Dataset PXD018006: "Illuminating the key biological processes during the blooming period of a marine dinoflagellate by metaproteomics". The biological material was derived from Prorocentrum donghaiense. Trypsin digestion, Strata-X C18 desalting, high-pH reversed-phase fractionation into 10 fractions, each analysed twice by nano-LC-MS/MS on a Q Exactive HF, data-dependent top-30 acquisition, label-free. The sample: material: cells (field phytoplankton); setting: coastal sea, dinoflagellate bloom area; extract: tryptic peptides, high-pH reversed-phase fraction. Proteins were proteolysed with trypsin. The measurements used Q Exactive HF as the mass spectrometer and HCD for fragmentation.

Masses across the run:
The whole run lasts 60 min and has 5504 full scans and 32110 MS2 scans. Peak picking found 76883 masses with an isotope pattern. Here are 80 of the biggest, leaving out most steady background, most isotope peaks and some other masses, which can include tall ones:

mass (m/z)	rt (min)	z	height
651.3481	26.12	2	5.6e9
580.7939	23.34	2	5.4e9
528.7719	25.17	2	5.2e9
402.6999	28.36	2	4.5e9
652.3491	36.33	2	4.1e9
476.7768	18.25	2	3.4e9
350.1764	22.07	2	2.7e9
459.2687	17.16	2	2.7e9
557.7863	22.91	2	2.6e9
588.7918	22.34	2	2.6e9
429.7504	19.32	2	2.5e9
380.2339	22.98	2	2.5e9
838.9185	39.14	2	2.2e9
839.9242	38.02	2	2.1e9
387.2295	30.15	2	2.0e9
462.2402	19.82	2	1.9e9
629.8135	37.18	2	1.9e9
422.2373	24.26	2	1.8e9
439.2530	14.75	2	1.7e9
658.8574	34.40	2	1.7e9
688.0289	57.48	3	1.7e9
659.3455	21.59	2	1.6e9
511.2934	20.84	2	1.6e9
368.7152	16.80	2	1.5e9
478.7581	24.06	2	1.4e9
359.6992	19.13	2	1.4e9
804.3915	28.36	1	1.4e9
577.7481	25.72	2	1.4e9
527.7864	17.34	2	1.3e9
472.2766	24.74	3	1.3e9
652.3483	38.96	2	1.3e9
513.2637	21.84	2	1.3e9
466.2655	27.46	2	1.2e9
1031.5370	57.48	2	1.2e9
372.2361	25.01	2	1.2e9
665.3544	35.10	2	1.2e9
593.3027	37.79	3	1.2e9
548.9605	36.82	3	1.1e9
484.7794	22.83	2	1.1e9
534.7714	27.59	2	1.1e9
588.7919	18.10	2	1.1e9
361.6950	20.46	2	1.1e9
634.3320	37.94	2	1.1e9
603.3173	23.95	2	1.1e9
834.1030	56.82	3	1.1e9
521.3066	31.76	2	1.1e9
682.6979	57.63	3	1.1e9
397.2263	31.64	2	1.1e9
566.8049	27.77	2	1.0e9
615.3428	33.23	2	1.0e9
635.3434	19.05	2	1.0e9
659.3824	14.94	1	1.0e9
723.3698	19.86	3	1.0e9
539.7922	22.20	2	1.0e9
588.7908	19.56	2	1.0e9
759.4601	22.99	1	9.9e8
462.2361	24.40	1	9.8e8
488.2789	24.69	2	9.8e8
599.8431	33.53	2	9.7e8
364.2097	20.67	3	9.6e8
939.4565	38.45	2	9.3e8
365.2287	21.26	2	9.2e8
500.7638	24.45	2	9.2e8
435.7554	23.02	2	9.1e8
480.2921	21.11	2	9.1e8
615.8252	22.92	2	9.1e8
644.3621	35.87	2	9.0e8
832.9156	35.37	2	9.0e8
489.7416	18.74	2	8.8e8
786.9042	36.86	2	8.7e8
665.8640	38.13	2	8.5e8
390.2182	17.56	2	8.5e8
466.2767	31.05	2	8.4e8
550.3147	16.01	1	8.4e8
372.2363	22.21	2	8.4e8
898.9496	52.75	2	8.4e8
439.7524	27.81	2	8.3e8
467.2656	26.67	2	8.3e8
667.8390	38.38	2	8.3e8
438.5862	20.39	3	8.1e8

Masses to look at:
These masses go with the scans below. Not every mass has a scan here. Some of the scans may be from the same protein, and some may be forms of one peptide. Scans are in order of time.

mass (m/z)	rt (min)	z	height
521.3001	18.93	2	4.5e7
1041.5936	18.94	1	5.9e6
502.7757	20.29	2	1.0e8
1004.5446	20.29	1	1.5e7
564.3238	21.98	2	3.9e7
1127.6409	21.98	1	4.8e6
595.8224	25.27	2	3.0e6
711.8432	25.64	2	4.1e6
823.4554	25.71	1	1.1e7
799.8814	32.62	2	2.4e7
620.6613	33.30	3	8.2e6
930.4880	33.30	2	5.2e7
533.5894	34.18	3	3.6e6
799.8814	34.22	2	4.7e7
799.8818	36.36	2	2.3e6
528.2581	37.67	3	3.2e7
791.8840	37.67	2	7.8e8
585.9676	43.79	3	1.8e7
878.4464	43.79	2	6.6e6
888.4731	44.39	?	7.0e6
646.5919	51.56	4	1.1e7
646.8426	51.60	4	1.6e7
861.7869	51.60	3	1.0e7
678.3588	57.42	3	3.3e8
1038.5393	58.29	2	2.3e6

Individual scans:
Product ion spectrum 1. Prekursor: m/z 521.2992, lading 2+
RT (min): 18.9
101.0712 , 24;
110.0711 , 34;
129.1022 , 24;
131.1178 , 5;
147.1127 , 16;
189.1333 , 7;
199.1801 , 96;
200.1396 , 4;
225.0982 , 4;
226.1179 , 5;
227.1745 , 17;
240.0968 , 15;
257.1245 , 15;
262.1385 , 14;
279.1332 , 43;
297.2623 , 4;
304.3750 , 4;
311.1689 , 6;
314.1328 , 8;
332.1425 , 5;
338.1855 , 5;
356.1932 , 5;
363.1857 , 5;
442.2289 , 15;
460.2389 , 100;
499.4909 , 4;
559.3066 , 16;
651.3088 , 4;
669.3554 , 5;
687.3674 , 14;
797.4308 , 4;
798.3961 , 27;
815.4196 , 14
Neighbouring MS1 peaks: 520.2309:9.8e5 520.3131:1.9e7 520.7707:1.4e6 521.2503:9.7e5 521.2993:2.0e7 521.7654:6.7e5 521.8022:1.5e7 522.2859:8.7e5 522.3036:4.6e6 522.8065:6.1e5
Top candidate: LIQQVPTDK (high, 99%)
From: PWI domain-containing protein (PCOR1329_LOCUS39578, A0ABN9TIZ8, Prorocentrum cordatum)
Assignments:
- 147.11: y1 +K
- 262.14: y2 +D
- 363.19: y3 +T
- 460.24: y4 +P
- 559.31: y5 +V
- 687.37: y6 +Q
- 815.42: y7 +Q
- 227.17: b2 +LI
- 129.10: y1-H2O
- 442.23: y4-H2O
- 669.36: y6-H2O
- 798.40: y7-NH3
- 199.18: a2
- 257.12: internal-QQ
- 314.13: internal-PTD
- 356.19: internal-QQV
- 101.07: imm. Q

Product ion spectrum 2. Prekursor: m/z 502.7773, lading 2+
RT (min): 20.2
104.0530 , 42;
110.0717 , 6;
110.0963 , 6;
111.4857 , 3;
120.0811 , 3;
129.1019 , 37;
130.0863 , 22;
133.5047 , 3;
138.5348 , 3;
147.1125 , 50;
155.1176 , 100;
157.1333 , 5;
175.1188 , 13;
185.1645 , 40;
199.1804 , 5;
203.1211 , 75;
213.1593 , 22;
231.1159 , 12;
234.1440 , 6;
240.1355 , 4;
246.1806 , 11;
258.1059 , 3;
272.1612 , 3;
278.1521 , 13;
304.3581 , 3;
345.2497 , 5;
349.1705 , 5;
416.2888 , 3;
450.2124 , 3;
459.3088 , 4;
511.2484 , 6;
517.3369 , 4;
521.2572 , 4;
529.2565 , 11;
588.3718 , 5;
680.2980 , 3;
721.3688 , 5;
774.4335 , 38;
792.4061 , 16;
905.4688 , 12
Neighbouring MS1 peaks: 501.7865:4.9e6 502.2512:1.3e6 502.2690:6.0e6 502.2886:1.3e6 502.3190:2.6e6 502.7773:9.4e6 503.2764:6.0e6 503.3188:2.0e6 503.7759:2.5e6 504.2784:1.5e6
Top candidate: VMGEATAVVK (high, 99%)
From: EF-hand domain-containing protein (PCOR1329_LOCUS76909, A0ABN9XMU2, Prorocentrum cordatum)
Assignments:
- 147.11: y1 +K
- 246.18: y2 +V
- 345.25: y3 +V
- 416.29: y4 +A
- 517.34: y5 +T
- 588.37: y6 +A
- 774.43: y8 +GE
- 905.47: y9 +M
- 231.12: b2 +VM
- 129.10: y1-H2O
- 130.09: y1-NH3
- 203.12: a2
- 258.11: internal-GEA
- 272.16: internal-TAV
- 104.05: imm. M

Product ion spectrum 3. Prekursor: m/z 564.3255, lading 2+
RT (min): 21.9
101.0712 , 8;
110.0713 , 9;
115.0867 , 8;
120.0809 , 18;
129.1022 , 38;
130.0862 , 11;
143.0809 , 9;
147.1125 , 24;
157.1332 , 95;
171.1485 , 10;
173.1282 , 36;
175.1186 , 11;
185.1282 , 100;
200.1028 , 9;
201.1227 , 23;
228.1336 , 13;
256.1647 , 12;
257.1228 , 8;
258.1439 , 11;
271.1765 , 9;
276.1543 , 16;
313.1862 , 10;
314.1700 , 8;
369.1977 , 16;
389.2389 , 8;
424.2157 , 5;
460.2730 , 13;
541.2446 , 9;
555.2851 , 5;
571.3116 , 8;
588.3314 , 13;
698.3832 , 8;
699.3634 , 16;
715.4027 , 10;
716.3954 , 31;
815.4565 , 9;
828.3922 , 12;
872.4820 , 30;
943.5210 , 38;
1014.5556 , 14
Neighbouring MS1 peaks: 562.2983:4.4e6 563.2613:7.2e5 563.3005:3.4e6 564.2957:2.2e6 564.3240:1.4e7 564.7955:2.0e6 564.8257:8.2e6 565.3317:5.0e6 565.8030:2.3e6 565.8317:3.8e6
Top candidate: LAAGVQQAIEK (high, 99%)
From: (d)CMP kinase (PCOR1329_LOCUS81062, A0ABN9XYW6, Prorocentrum cordatum)
Assignments:
- 147.11: y1 +K
- 276.15: y2 +E
- 389.24: y3 +I
- 460.27: y4 +A
- 588.33: y5 +Q
- 716.40: y6 +Q
- 815.46: y7 +V
- 872.48: y8 +G
- 943.52: y9 +A
- 1014.56: y10 +A
- 185.13: b2 +LA
- 256.16: b3 +A
- 313.19: b4 +G
- 129.10: y1-H2O
- 130.09: y1-NH3
- 258.14: y2-H2O
- 571.31: y5-NH3
- 698.38: y6-H2O
- 699.36: y6-NH3
- 157.13: a2
- 115.09: internal-AA-CO
- 143.08: internal-AA
- 200.10: internal-QA
- 228.13: internal-VQ
- 257.12: internal-QQ
- 314.17: internal-AIE
- 101.07: imm. Q

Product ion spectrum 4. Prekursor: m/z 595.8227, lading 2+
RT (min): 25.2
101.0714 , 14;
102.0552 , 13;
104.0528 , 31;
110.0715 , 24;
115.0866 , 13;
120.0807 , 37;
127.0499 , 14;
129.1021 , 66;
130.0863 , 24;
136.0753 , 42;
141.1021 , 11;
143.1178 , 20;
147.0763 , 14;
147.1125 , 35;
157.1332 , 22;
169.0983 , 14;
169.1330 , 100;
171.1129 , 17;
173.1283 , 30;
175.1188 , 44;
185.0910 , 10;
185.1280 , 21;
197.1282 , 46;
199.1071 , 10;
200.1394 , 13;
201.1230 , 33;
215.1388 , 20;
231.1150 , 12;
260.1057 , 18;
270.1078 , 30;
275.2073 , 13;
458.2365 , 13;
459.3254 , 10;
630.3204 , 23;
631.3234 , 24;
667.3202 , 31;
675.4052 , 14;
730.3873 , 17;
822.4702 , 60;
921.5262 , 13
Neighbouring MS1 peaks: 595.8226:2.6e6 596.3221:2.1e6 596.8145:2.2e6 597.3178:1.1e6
Top candidate: GN[Deamidated]PVFTDLAKK (fairly high, 95%)
From: (d)CMP kinase (PCOR1329_LOCUS81062, A0ABN9XYW6, Prorocentrum cordatum)
Assignments:
- 147.11: y1 +K
- 275.21: y2 +K
- 459.33: y4 +LA
- 675.41: y6 +TD
- 822.47: y7 +F
- 270.11: b3 +GN[Deamidated]P
- 129.10: y1-H2O
- 130.09: y1-NH3
- 120.08: imm. F

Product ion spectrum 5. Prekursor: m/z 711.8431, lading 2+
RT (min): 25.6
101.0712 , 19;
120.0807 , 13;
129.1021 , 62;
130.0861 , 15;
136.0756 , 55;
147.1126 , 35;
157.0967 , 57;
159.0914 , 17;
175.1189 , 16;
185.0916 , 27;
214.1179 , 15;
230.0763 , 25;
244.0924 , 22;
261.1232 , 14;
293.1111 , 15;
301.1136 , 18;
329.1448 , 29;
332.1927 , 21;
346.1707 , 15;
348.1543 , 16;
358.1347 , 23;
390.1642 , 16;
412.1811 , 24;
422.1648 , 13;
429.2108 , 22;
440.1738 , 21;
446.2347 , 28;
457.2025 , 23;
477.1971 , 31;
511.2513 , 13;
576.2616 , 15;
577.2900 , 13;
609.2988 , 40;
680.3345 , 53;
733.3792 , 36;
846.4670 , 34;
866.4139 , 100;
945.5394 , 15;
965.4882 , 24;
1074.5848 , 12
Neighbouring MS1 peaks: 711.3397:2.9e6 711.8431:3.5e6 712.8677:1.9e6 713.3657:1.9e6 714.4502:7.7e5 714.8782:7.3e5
Top candidate: VGGDQVWAYNGQK via the M+1 peak (high, 99%)
From: EF-hand domain-containing protein (PCOR1329_LOCUS76909, A0ABN9XMU2, Prorocentrum cordatum)
Assignments:
- 147.11: y1 +K
- 332.19: y3 +GQ
- 446.23: y4 +N
- 609.30: y5 +Y
- 680.33: y6 +A
- 866.41: y7 +W
- 965.49: y8 +V
- 157.10: b2 +VG
- 214.12: b3 +G
- 329.14: b4 +D
- 457.20: b5 +Q
- 130.09: y1-NH3
- 429.21: y4-NH3
- 440.17: b5-NH3
- 129.10: a2
- 230.08: internal-GGD
- 244.09: internal-DQ
- 301.11: internal-GDQ
- 358.13: internal-GGDQ
- 101.07: imm. Q
- 136.08: imm. Y
- 159.09: imm. W

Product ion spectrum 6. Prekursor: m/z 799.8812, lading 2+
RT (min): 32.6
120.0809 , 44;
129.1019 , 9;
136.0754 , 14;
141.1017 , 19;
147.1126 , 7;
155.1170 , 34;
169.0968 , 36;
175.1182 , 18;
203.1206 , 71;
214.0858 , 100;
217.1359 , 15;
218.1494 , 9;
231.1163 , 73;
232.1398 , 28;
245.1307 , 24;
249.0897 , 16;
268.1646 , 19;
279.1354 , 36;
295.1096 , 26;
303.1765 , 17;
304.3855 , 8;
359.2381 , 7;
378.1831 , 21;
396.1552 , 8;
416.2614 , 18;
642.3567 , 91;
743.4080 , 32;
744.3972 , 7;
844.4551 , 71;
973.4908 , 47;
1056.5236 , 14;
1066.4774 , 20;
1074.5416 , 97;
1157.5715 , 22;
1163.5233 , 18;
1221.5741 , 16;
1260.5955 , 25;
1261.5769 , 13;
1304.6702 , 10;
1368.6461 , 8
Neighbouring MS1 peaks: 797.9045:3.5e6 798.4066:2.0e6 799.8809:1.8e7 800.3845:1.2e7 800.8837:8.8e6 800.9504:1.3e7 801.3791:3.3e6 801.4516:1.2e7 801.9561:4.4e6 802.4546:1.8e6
Top candidate: VMFM[Oxidation]TETTPELAGR (high, 99%)
From: 40S ribosomal protein S28 (PCOR1329_LOCUS62284, A0ABN9VZU3, Prorocentrum cordatum)
Assignments:
- 175.12: y1 +R
- 232.14: y2 +G
- 303.18: y3 +A
- 416.26: y4 +L
- 642.36: y6 +PE
- 743.41: y7 +T
- 844.46: y8 +T
- 973.49: y9 +E
- 1074.54: y10 +T
- 1221.57: y11 +M[Oxidation]
- 1368.65: y12 +F
- 231.12: b2 +VM
- 378.18: b3 +F
- 1056.52: y10-H2O
- 1157.57: y11-CH4SO
- 203.12: a2
- 249.09: internal-M[Oxidation]T
- 295.11: internal-FM[Oxidation]
- 396.16: internal-FM[Oxidation]T
- 120.08: imm. F

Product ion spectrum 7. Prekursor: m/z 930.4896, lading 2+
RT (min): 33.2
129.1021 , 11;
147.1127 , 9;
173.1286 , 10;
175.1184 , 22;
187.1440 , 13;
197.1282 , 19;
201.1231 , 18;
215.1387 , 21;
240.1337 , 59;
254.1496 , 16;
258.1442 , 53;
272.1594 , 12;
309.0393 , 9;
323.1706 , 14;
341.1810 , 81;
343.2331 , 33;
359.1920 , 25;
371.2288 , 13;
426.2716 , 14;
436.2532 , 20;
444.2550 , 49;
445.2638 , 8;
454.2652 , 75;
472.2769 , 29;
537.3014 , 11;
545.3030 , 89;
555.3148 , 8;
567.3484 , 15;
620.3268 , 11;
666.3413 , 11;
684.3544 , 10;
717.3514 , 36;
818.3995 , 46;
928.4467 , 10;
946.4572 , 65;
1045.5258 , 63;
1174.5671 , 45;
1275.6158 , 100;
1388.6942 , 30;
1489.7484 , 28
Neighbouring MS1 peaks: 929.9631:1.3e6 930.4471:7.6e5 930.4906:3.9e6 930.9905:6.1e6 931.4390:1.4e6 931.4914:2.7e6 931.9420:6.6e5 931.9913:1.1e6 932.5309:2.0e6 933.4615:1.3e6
Top candidate: ISGLTITEVQTGDTPATR (high, 99%)
From: S1 motif domain-containing protein (PCOR1329_LOCUS21746, A0ABN9RL47, Prorocentrum cordatum)
Assignments:
- 175.12: y1 +R
- 444.26: y4 +PAT
- 545.30: y5 +T
- 717.35: y7 +GD
- 818.40: y8 +T
- 946.46: y9 +Q
- 1045.53: y10 +V
- 1174.57: y11 +E
- 1275.62: y12 +T
- 1388.69: y13 +I
- 1489.75: y14 +T
- 201.12: b2 +IS
- 258.14: b3 +G
- 371.23: b4 +L
- 472.28: b5 +T
- 928.45: y9-H2O
- 240.13: b3-H2O
- 454.27: b5-H2O
- 567.35: b6-H2O
- 173.13: a2
- 343.23: a4
- 187.14: internal-LT-CO
- 197.13: internal-LT-H2O
- 215.14: internal-LT
- 254.15: internal-GLT-H2O
- 272.16: internal-GLT
- 359.19: internal-SGLT

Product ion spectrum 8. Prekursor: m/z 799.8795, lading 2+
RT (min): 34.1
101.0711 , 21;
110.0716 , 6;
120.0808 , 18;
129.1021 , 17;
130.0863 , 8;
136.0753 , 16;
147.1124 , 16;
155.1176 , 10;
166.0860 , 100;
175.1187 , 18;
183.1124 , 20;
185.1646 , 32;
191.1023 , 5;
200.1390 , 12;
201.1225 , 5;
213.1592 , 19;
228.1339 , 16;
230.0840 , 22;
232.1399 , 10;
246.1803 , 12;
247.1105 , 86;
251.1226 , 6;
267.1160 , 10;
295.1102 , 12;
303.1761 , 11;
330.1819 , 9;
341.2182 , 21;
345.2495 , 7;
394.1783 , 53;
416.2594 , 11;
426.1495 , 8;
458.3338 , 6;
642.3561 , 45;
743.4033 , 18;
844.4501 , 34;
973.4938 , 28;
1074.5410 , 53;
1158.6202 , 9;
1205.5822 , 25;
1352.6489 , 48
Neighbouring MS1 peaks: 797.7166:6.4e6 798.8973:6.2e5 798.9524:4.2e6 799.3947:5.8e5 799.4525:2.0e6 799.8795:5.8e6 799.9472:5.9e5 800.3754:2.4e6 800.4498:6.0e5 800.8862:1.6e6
Same precursor as scan 6, but 2 min later. A modification may sit on another residue here, which would move the fragments between the two sites. The peaks in common include scan 6's y2, y3, y4, y6, y7, y8, y9 and y10.
Top candidate: VM[Oxidation]FMTETTPELAGR (high, 99%)
From: 40S ribosomal protein S28 (PCOR1329_LOCUS62284, A0ABN9VZU3, Prorocentrum cordatum)
Assignments:
- 175.12: y1 +R
- 232.14: y2 +G
- 303.18: y3 +A
- 416.26: y4 +L
- 642.36: y6 +PE
- 743.40: y7 +T
- 844.45: y8 +T
- 973.49: y9 +E
- 1074.54: y10 +T
- 1205.58: y11 +M
- 1352.65: y12 +F
- 247.11: b2 +VM[Oxidation]
- 394.18: b3 +F
- 183.11: b2-CH4SO
- 330.18: b3-CH4SO
- 267.12: internal-M[Oxidation]F-CO
- 295.11: internal-M[Oxidation]F
- 426.15: internal-M[Oxidation]FM
- 120.08: imm. F

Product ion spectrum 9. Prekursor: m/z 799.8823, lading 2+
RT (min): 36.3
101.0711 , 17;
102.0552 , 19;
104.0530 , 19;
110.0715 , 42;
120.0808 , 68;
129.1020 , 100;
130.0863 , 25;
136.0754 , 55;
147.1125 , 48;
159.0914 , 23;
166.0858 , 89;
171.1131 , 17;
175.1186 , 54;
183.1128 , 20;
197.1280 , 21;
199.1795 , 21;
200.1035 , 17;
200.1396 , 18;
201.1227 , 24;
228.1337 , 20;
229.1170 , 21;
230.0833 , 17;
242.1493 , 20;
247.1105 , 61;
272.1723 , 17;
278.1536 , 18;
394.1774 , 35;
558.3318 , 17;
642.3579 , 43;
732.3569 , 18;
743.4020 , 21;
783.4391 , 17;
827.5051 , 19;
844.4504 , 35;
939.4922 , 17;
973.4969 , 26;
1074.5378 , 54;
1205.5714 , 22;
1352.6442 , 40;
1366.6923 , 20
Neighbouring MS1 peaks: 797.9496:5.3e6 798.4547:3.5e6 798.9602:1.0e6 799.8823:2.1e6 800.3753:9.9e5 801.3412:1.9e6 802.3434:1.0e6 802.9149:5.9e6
Same precursor as scan 6, but 4 min later. A modification may sit on another residue here, which would move the fragments between the two sites. Shared peaks include scan 6's y1, y6, y7, y8, y9 and y10.
Top candidate: VM[Oxidation]FMTETTPELAGR (high, 99%)
From: 40S ribosomal protein S28 (PCOR1329_LOCUS62284, A0ABN9VZU3, Prorocentrum cordatum)
Assignments:
- 175.12: y1 +R
- 642.36: y6
- 743.40: y7 +T
- 844.45: y8 +T
- 973.50: y9 +E
- 1074.54: y10 +T
- 1205.57: y11 +M
- 1352.64: y12 +F
- 247.11: b2 +VM[Oxidation]
- 394.18: b3 +F
- 183.11: b2-CH4SO
- 242.15: internal-LAG
- 102.06: imm. E
- 104.05: imm. M
- 120.08: imm. F

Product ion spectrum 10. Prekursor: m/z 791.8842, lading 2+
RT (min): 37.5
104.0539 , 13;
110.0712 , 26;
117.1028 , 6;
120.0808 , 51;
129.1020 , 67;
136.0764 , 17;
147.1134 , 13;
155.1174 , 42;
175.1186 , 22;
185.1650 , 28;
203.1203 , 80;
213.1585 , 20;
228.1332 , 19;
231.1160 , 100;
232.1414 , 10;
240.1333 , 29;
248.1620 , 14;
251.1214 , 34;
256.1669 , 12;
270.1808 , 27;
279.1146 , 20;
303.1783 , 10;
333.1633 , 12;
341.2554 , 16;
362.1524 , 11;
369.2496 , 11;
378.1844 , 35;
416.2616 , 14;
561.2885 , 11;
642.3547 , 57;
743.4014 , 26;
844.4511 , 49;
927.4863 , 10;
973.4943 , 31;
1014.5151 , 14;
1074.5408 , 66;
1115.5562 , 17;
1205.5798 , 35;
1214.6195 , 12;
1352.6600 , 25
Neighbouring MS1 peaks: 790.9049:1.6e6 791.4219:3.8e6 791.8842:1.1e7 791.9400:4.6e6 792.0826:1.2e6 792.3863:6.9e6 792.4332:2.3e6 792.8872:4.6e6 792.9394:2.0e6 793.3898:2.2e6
Against scan 8, the neutral mass is about 15.99 Da lighter. The peaks in common include scan 8's y4, y6, y7, y8, y9, y10, y11 and y12. Moved by the same mass: that scan's b2 to 231.12, b3 to 378.18.
Top candidate: VMFMTETTPELAGR (high, 99%)
From: 40S ribosomal protein S28 (PCOR1329_LOCUS62284, A0ABN9VZU3, Prorocentrum cordatum)
Assignments:
- 175.12: y1 +R
- 232.14: y2 +G
- 303.18: y3 +A
- 416.26: y4 +L
- 642.35: y6 +PE
- 743.40: y7 +T
- 844.45: y8 +T
- 973.49: y9 +E
- 1074.54: y10 +T
- 1205.58: y11 +M
- 1352.66: y12 +F
- 231.12: b2 +VM
- 378.18: b3 +F
- 203.12: a2
- 251.12: internal-MF-CO
- 279.11: internal-MF
- 104.05: imm. M
- 120.08: imm. F

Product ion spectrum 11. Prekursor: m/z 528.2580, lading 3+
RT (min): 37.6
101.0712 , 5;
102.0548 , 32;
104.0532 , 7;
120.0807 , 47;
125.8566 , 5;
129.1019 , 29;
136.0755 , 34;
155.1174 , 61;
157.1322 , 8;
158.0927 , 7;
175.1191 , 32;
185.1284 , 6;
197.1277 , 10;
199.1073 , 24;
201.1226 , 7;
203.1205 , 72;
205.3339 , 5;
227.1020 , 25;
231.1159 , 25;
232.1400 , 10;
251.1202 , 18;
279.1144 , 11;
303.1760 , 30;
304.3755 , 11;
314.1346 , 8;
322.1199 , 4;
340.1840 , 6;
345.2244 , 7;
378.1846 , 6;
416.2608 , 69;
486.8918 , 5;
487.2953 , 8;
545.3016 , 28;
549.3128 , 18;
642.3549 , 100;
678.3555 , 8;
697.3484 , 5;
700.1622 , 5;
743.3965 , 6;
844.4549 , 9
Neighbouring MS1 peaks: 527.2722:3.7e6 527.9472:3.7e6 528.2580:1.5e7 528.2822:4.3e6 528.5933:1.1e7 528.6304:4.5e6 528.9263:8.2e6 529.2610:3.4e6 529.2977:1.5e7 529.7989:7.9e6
Same neutral mass as scan 10, at another charge and at about the same time. The peaks in common include that scan's b3, y1, y2, y3, y4, y6, y7 and y8.
Top candidate: VMFMTETTPELAGR (high, 99%)
From: 40S ribosomal protein S28 (PCOR1329_LOCUS62284, A0ABN9VZU3, Prorocentrum cordatum)
Assignments:
- 175.12: y1 +R
- 232.14: y2 +G
- 303.18: y3 +A
- 416.26: y4 +L
- 545.30: y5 +E
- 642.35: y6 +P
- 743.40: y7 +T
- 844.45: y8 +T
- 231.12: b2 +VM
- 378.18: b3 +F
- 158.09: y1-NH3
- 203.12: a2
- 157.13: internal-LA-CO
- 185.13: internal-LA
- 199.11: internal-TP
- 227.10: internal-PE
- 251.12: internal-MF-CO
- 279.11: internal-MF
- 340.18: internal-PEL
- 102.05: imm. E
- 104.05: imm. M
- 120.08: imm. F

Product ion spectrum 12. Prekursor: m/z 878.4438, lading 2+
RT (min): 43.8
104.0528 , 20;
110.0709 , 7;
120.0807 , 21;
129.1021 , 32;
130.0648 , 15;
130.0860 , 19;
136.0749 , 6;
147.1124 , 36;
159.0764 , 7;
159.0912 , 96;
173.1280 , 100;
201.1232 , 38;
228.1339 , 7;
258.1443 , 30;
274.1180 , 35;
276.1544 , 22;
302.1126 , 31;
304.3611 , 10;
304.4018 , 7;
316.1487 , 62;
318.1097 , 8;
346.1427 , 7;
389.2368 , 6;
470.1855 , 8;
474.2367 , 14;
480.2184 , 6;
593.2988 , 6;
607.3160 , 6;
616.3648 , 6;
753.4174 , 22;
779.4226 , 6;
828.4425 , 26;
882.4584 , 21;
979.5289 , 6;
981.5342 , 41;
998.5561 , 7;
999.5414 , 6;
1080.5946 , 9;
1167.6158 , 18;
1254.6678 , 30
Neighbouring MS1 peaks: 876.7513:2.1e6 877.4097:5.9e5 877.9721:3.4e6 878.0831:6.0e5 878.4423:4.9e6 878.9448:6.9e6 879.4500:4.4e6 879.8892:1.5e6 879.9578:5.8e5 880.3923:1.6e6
Top candidate: SIDWSSVVEHNIIEK (high, 99%)
From: PWI domain-containing protein (PCOR1329_LOCUS39578, A0ABN9TIZ8, Prorocentrum cordatum)
Assignments:
- 147.11: y1 +K
- 276.15: y2 +E
- 389.24: y3 +I
- 616.36: y5 +NI
- 753.42: y6 +H
- 882.46: y7 +E
- 981.53: y8 +V
- 1080.59: y9 +V
- 1167.62: y10 +S
- 1254.67: y11 +S
- 201.12: b2 +SI
- 316.15: b3 +D
- 129.10: y1-H2O
- 130.09: y1-NH3
- 258.14: y2-H2O
- 173.13: a2
- 228.13: internal-NI
- 274.12: internal-WS
- 302.11: internal-DW
- 480.22: internal-VEHN
- 110.07: imm. H
- 159.09: imm. W

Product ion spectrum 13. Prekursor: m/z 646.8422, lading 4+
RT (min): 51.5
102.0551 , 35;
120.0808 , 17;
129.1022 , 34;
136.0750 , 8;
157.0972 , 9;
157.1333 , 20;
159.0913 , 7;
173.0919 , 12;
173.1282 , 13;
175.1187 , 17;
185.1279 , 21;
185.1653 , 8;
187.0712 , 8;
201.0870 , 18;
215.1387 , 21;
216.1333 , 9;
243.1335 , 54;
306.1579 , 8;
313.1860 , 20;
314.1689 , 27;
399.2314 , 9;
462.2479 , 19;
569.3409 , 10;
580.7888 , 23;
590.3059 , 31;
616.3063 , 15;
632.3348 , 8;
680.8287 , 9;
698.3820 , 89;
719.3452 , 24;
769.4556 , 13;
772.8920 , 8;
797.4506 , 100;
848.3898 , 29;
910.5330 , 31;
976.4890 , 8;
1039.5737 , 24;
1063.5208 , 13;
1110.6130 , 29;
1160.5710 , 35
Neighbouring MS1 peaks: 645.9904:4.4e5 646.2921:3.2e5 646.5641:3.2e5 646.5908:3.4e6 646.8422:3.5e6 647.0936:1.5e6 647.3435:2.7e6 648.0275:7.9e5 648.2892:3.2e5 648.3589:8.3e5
Top candidate: RLELGEVLEALEAP[Oxidation]AKEEGAGVMR via the M+1 peak (high, 99%)
From: EF-hand domain-containing protein (PCOR1329_LOCUS76909, A0ABN9XMU2, Prorocentrum cordatum)
Assignments:
- 175.12: y1 +R
- 306.16: y2 +M
- 462.25: y4 +GV
- 590.31: y6 +GA
- 719.35: y7 +E
- 848.39: y8 +E
- 976.49: y9 +K
- 1160.57: y11 +P[Oxidation]A
- 580.79: y11++
- 616.31: y12++ +A
- 680.83: y13++ +E
- 772.89: y15++ +AL
- 399.23: b3 +RLE
- 569.34: b5 +LG
- 698.38: b6 +E
- 797.45: b7 +V
- 910.53: b8 +L
- 1039.57: b9 +E
- 1110.61: b10 +A
- 769.46: a7
- 129.10: internal-GV-CO
- 157.10: internal-GV
- 157.13: internal-AL-CO
- 173.09: internal-EA-CO
- 185.13: internal-AL
- 187.07: internal-GE
- 201.09: internal-EA
- 215.14: internal-LE-CO
- 243.13: internal-LE
- 313.19: internal-P[Oxidation]AK
- 314.17: internal-LEA
- 102.06: imm. E

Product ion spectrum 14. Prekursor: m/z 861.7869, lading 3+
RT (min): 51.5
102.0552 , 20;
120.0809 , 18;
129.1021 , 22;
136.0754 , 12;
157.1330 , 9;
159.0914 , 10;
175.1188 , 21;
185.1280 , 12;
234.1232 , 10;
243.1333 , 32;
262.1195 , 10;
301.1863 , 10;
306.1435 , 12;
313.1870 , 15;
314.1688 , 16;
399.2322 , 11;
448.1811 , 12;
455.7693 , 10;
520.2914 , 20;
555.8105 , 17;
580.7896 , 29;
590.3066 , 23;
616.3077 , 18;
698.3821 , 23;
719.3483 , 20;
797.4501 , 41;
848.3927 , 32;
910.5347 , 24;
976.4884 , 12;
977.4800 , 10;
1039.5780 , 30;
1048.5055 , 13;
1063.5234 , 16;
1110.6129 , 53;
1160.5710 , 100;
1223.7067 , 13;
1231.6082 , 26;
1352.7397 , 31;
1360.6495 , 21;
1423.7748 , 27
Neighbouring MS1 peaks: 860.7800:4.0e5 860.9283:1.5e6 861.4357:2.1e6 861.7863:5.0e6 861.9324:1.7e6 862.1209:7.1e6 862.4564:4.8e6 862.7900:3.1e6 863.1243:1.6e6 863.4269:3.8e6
Top candidate: RLELGEVLEALEAP[Oxidation]AKEEGAGVMR (high, 99%)
From: EF-hand domain-containing protein (PCOR1329_LOCUS76909, A0ABN9XMU2, Prorocentrum cordatum)
Assignments:
- 175.12: y1 +R
- 590.31: y6
- 719.35: y7 +E
- 848.39: y8 +E
- 976.49: y9 +K
- 1160.57: y11 +P[Oxidation]A
- 580.79: y11++
- 1231.61: y12 +A
- 616.31: y12++
- 1360.65: y13 +E
- 399.23: b3 +RLE
- 698.38: b6 +LGE
- 797.45: b7 +V
- 910.53: b8 +L
- 455.77: b8++
- 1039.58: b9 +E
- 520.29: b9++
- 1110.61: b10 +A
- 555.81: b10++
- 1223.71: b11 +L
- 1352.74: b12 +E
- 1423.77: b13 +A
- 157.13: internal-AL-CO
- 185.13: internal-AL
- 243.13: internal-LE
- 313.19: internal-P[Oxidation]AK
- 314.17: internal-LEA
- 102.06: imm. E

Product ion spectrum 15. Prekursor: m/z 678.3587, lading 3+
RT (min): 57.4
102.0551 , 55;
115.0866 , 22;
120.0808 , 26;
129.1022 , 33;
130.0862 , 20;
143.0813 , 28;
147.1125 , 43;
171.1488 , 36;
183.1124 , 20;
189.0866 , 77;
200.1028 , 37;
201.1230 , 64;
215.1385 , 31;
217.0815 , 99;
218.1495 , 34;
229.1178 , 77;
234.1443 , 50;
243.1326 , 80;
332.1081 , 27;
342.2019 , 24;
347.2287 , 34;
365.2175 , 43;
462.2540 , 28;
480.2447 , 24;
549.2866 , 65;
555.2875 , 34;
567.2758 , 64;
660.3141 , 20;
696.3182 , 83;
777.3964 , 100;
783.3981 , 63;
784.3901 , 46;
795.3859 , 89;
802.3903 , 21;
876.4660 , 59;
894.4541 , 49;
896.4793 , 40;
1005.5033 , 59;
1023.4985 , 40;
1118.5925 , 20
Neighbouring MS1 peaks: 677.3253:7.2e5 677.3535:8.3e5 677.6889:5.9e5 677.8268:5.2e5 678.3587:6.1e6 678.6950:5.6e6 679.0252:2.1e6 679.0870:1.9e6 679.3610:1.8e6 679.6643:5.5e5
Top candidate: SEAGSSIIGLLEVVESDLSK (high, 99%)
From: Biogenesis of lysosome-related organelles complex 1 subunit 5 (PCOR1329_LOCUS70224, A0ABN9WSH9, Prorocentrum cordatum)
Assignments:
- 147.11: y1 +K
- 234.14: y2 +S
- 347.23: y3 +L
- 462.25: y4 +D
- 549.29: y5 +S
- 777.40: y7 +VE
- 876.47: y8 +V
- 1005.50: y9 +E
- 1118.59: y10 +L
- 217.08: b2 +SE
- 802.39: b9
- 129.10: y1-H2O
- 130.09: y1-NH3
- 660.31: y6-H2O
- 189.09: a2
- 332.11: internal-ESD
- 342.20: internal-LEV
- 102.06: imm. E

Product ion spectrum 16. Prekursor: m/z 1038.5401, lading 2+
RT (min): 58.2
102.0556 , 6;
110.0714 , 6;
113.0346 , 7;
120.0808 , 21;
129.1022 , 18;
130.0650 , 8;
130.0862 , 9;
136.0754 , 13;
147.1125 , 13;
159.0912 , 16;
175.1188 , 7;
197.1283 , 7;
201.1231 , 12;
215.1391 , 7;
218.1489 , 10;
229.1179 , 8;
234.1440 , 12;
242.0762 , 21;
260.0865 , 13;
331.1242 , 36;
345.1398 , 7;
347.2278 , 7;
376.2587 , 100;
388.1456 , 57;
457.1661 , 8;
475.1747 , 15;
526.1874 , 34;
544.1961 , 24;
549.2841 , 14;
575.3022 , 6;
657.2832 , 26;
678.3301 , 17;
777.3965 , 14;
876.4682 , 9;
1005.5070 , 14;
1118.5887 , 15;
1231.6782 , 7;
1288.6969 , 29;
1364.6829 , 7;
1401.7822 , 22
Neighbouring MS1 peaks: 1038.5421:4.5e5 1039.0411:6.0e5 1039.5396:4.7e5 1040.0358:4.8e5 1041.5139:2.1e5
Relative to scan 15, this peptide measures about 43.01 Da heavier. Recurring here: that scan's y1, y2, y3, y5, y7, y8, y9 and y10. Shifted by that mass: that scan's b2 to 260.09.
Top candidate: [Carbamyl]-SEAGSSIIGLLEVVESDLSK (fairly high, 90%)
From: Biogenesis of lysosome-related organelles complex 1 subunit 5 (PCOR1329_LOCUS70224, A0ABN9WSH9, Prorocentrum cordatum)
Assignments:
- 147.11: y1 +K
- 234.14: y2 +S
- 347.23: y3 +L
- 549.28: y5 +SD
- 678.33: y6 +E
- 777.40: y7 +V
- 876.47: y8 +V
- 1005.51: y9 +E
- 1118.59: y10 +L
- 1231.68: y11 +L
- 1288.70: y12 +G
- 1401.78: y13 +I
- 260.09: b2 +[Carbamyl]-SE
- 331.12: b3 +A
- 388.15: b4 +G
- 475.17: b5 +S
- 129.10: y1-H2O
- 130.09: y1-NH3
- 242.08: b2-H2O
- 457.17: b5-H2O
- 544.20: b6-H2O
- 657.28: b7-H2O
- 201.12: internal-SI
- 229.12: internal-EV
- 345.14: internal-EAGS
- 102.06: imm. E

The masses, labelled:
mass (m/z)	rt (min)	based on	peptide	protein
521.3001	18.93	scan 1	LIQQVPTDK	PWI domain-containing protein (A0ABN9TIZ8)
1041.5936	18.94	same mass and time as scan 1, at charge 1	LIQQVPTDK	PWI domain-containing protein (A0ABN9TIZ8)
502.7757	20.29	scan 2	VMGEATAVVK	EF-hand domain-containing protein (A0ABN9XMU2)
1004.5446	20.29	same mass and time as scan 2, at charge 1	VMGEATAVVK	EF-hand domain-containing protein (A0ABN9XMU2)
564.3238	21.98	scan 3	LAAGVQQAIEK	(d)CMP kinase (A0ABN9XYW6)
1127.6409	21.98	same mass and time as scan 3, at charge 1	LAAGVQQAIEK	(d)CMP kinase (A0ABN9XYW6)
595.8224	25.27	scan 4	GN[Deamidated]PVFTDLAKK	(d)CMP kinase (A0ABN9XYW6)
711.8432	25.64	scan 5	VGGDQVWAYNGQK via the M+1 peak	EF-hand domain-containing protein (A0ABN9XMU2)
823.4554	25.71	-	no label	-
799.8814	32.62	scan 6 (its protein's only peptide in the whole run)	VMFM[Oxidation]TETTPELAGR	40S ribosomal protein S28 (A0ABN9VZU3) (rests on one peptide)
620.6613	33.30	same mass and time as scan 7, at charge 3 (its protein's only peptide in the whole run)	ISGLTITEVQTGDTPATR	S1 motif domain-containing protein (A0ABN9RL47) (rests on one peptide)
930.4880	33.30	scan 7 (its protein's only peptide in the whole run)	ISGLTITEVQTGDTPATR	S1 motif domain-containing protein (A0ABN9RL47) (rests on one peptide)
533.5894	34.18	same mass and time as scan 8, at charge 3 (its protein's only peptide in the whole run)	VM[Oxidation]FMTETTPELAGR	40S ribosomal protein S28 (A0ABN9VZU3) (rests on one peptide)
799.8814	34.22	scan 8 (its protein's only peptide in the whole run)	VM[Oxidation]FMTETTPELAGR	40S ribosomal protein S28 (A0ABN9VZU3) (rests on one peptide)
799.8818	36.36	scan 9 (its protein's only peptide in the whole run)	VM[Oxidation]FMTETTPELAGR	40S ribosomal protein S28 (A0ABN9VZU3) (rests on one peptide)
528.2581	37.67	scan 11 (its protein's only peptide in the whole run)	VMFMTETTPELAGR	40S ribosomal protein S28 (A0ABN9VZU3) (rests on one peptide)
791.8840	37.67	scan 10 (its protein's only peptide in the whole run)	VMFMTETTPELAGR	40S ribosomal protein S28 (A0ABN9VZU3) (rests on one peptide)
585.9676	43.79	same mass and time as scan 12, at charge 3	SIDWSSVVEHNIIEK	PWI domain-containing protein (A0ABN9TIZ8)
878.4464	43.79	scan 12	SIDWSSVVEHNIIEK	PWI domain-containing protein (A0ABN9TIZ8)
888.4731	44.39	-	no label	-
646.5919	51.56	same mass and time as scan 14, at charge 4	RLELGEVLEALEAP[Oxidation]AKEEGAGVMR	EF-hand domain-containing protein (A0ABN9XMU2)
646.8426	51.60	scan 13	RLELGEVLEALEAP[Oxidation]AKEEGAGVMR via the M+1 peak	EF-hand domain-containing protein (A0ABN9XMU2)
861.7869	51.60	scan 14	RLELGEVLEALEAP[Oxidation]AKEEGAGVMR	EF-hand domain-containing protein (A0ABN9XMU2)
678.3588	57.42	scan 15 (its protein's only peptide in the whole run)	SEAGSSIIGLLEVVESDLSK	Biogenesis of lysosome-related organelles complex 1 subunit 5 (A0ABN9WSH9) (rests on one peptide)
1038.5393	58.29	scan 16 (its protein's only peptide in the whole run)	[Carbamyl]-SEAGSSIIGLLEVVESDLSK	Biogenesis of lysosome-related organelles complex 1 subunit 5 (A0ABN9WSH9) (rests on one peptide)

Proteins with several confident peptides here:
- Scans 1 and 12: 2 peptides of PWI domain-containing protein (PCOR1329_LOCUS39578, A0ABN9TIZ8, Prorocentrum cordatum). These scans cover residues 163-171 and 178-192 of its 263 residues.
- Scans 2, 5, 13 and 14: 3 peptides of EF-hand domain-containing protein (PCOR1329_LOCUS76909, A0ABN9XMU2, Prorocentrum cordatum). These scans cover residues 100-112, 355-364 and 796-819 of its 924 residues.
- Scans 3 and 4: 2 peptides of (d)CMP kinase (PCOR1329_LOCUS81062, A0ABN9XYW6, Prorocentrum cordatum). These scans cover residues 116-126 and 142-152 of its 394 residues.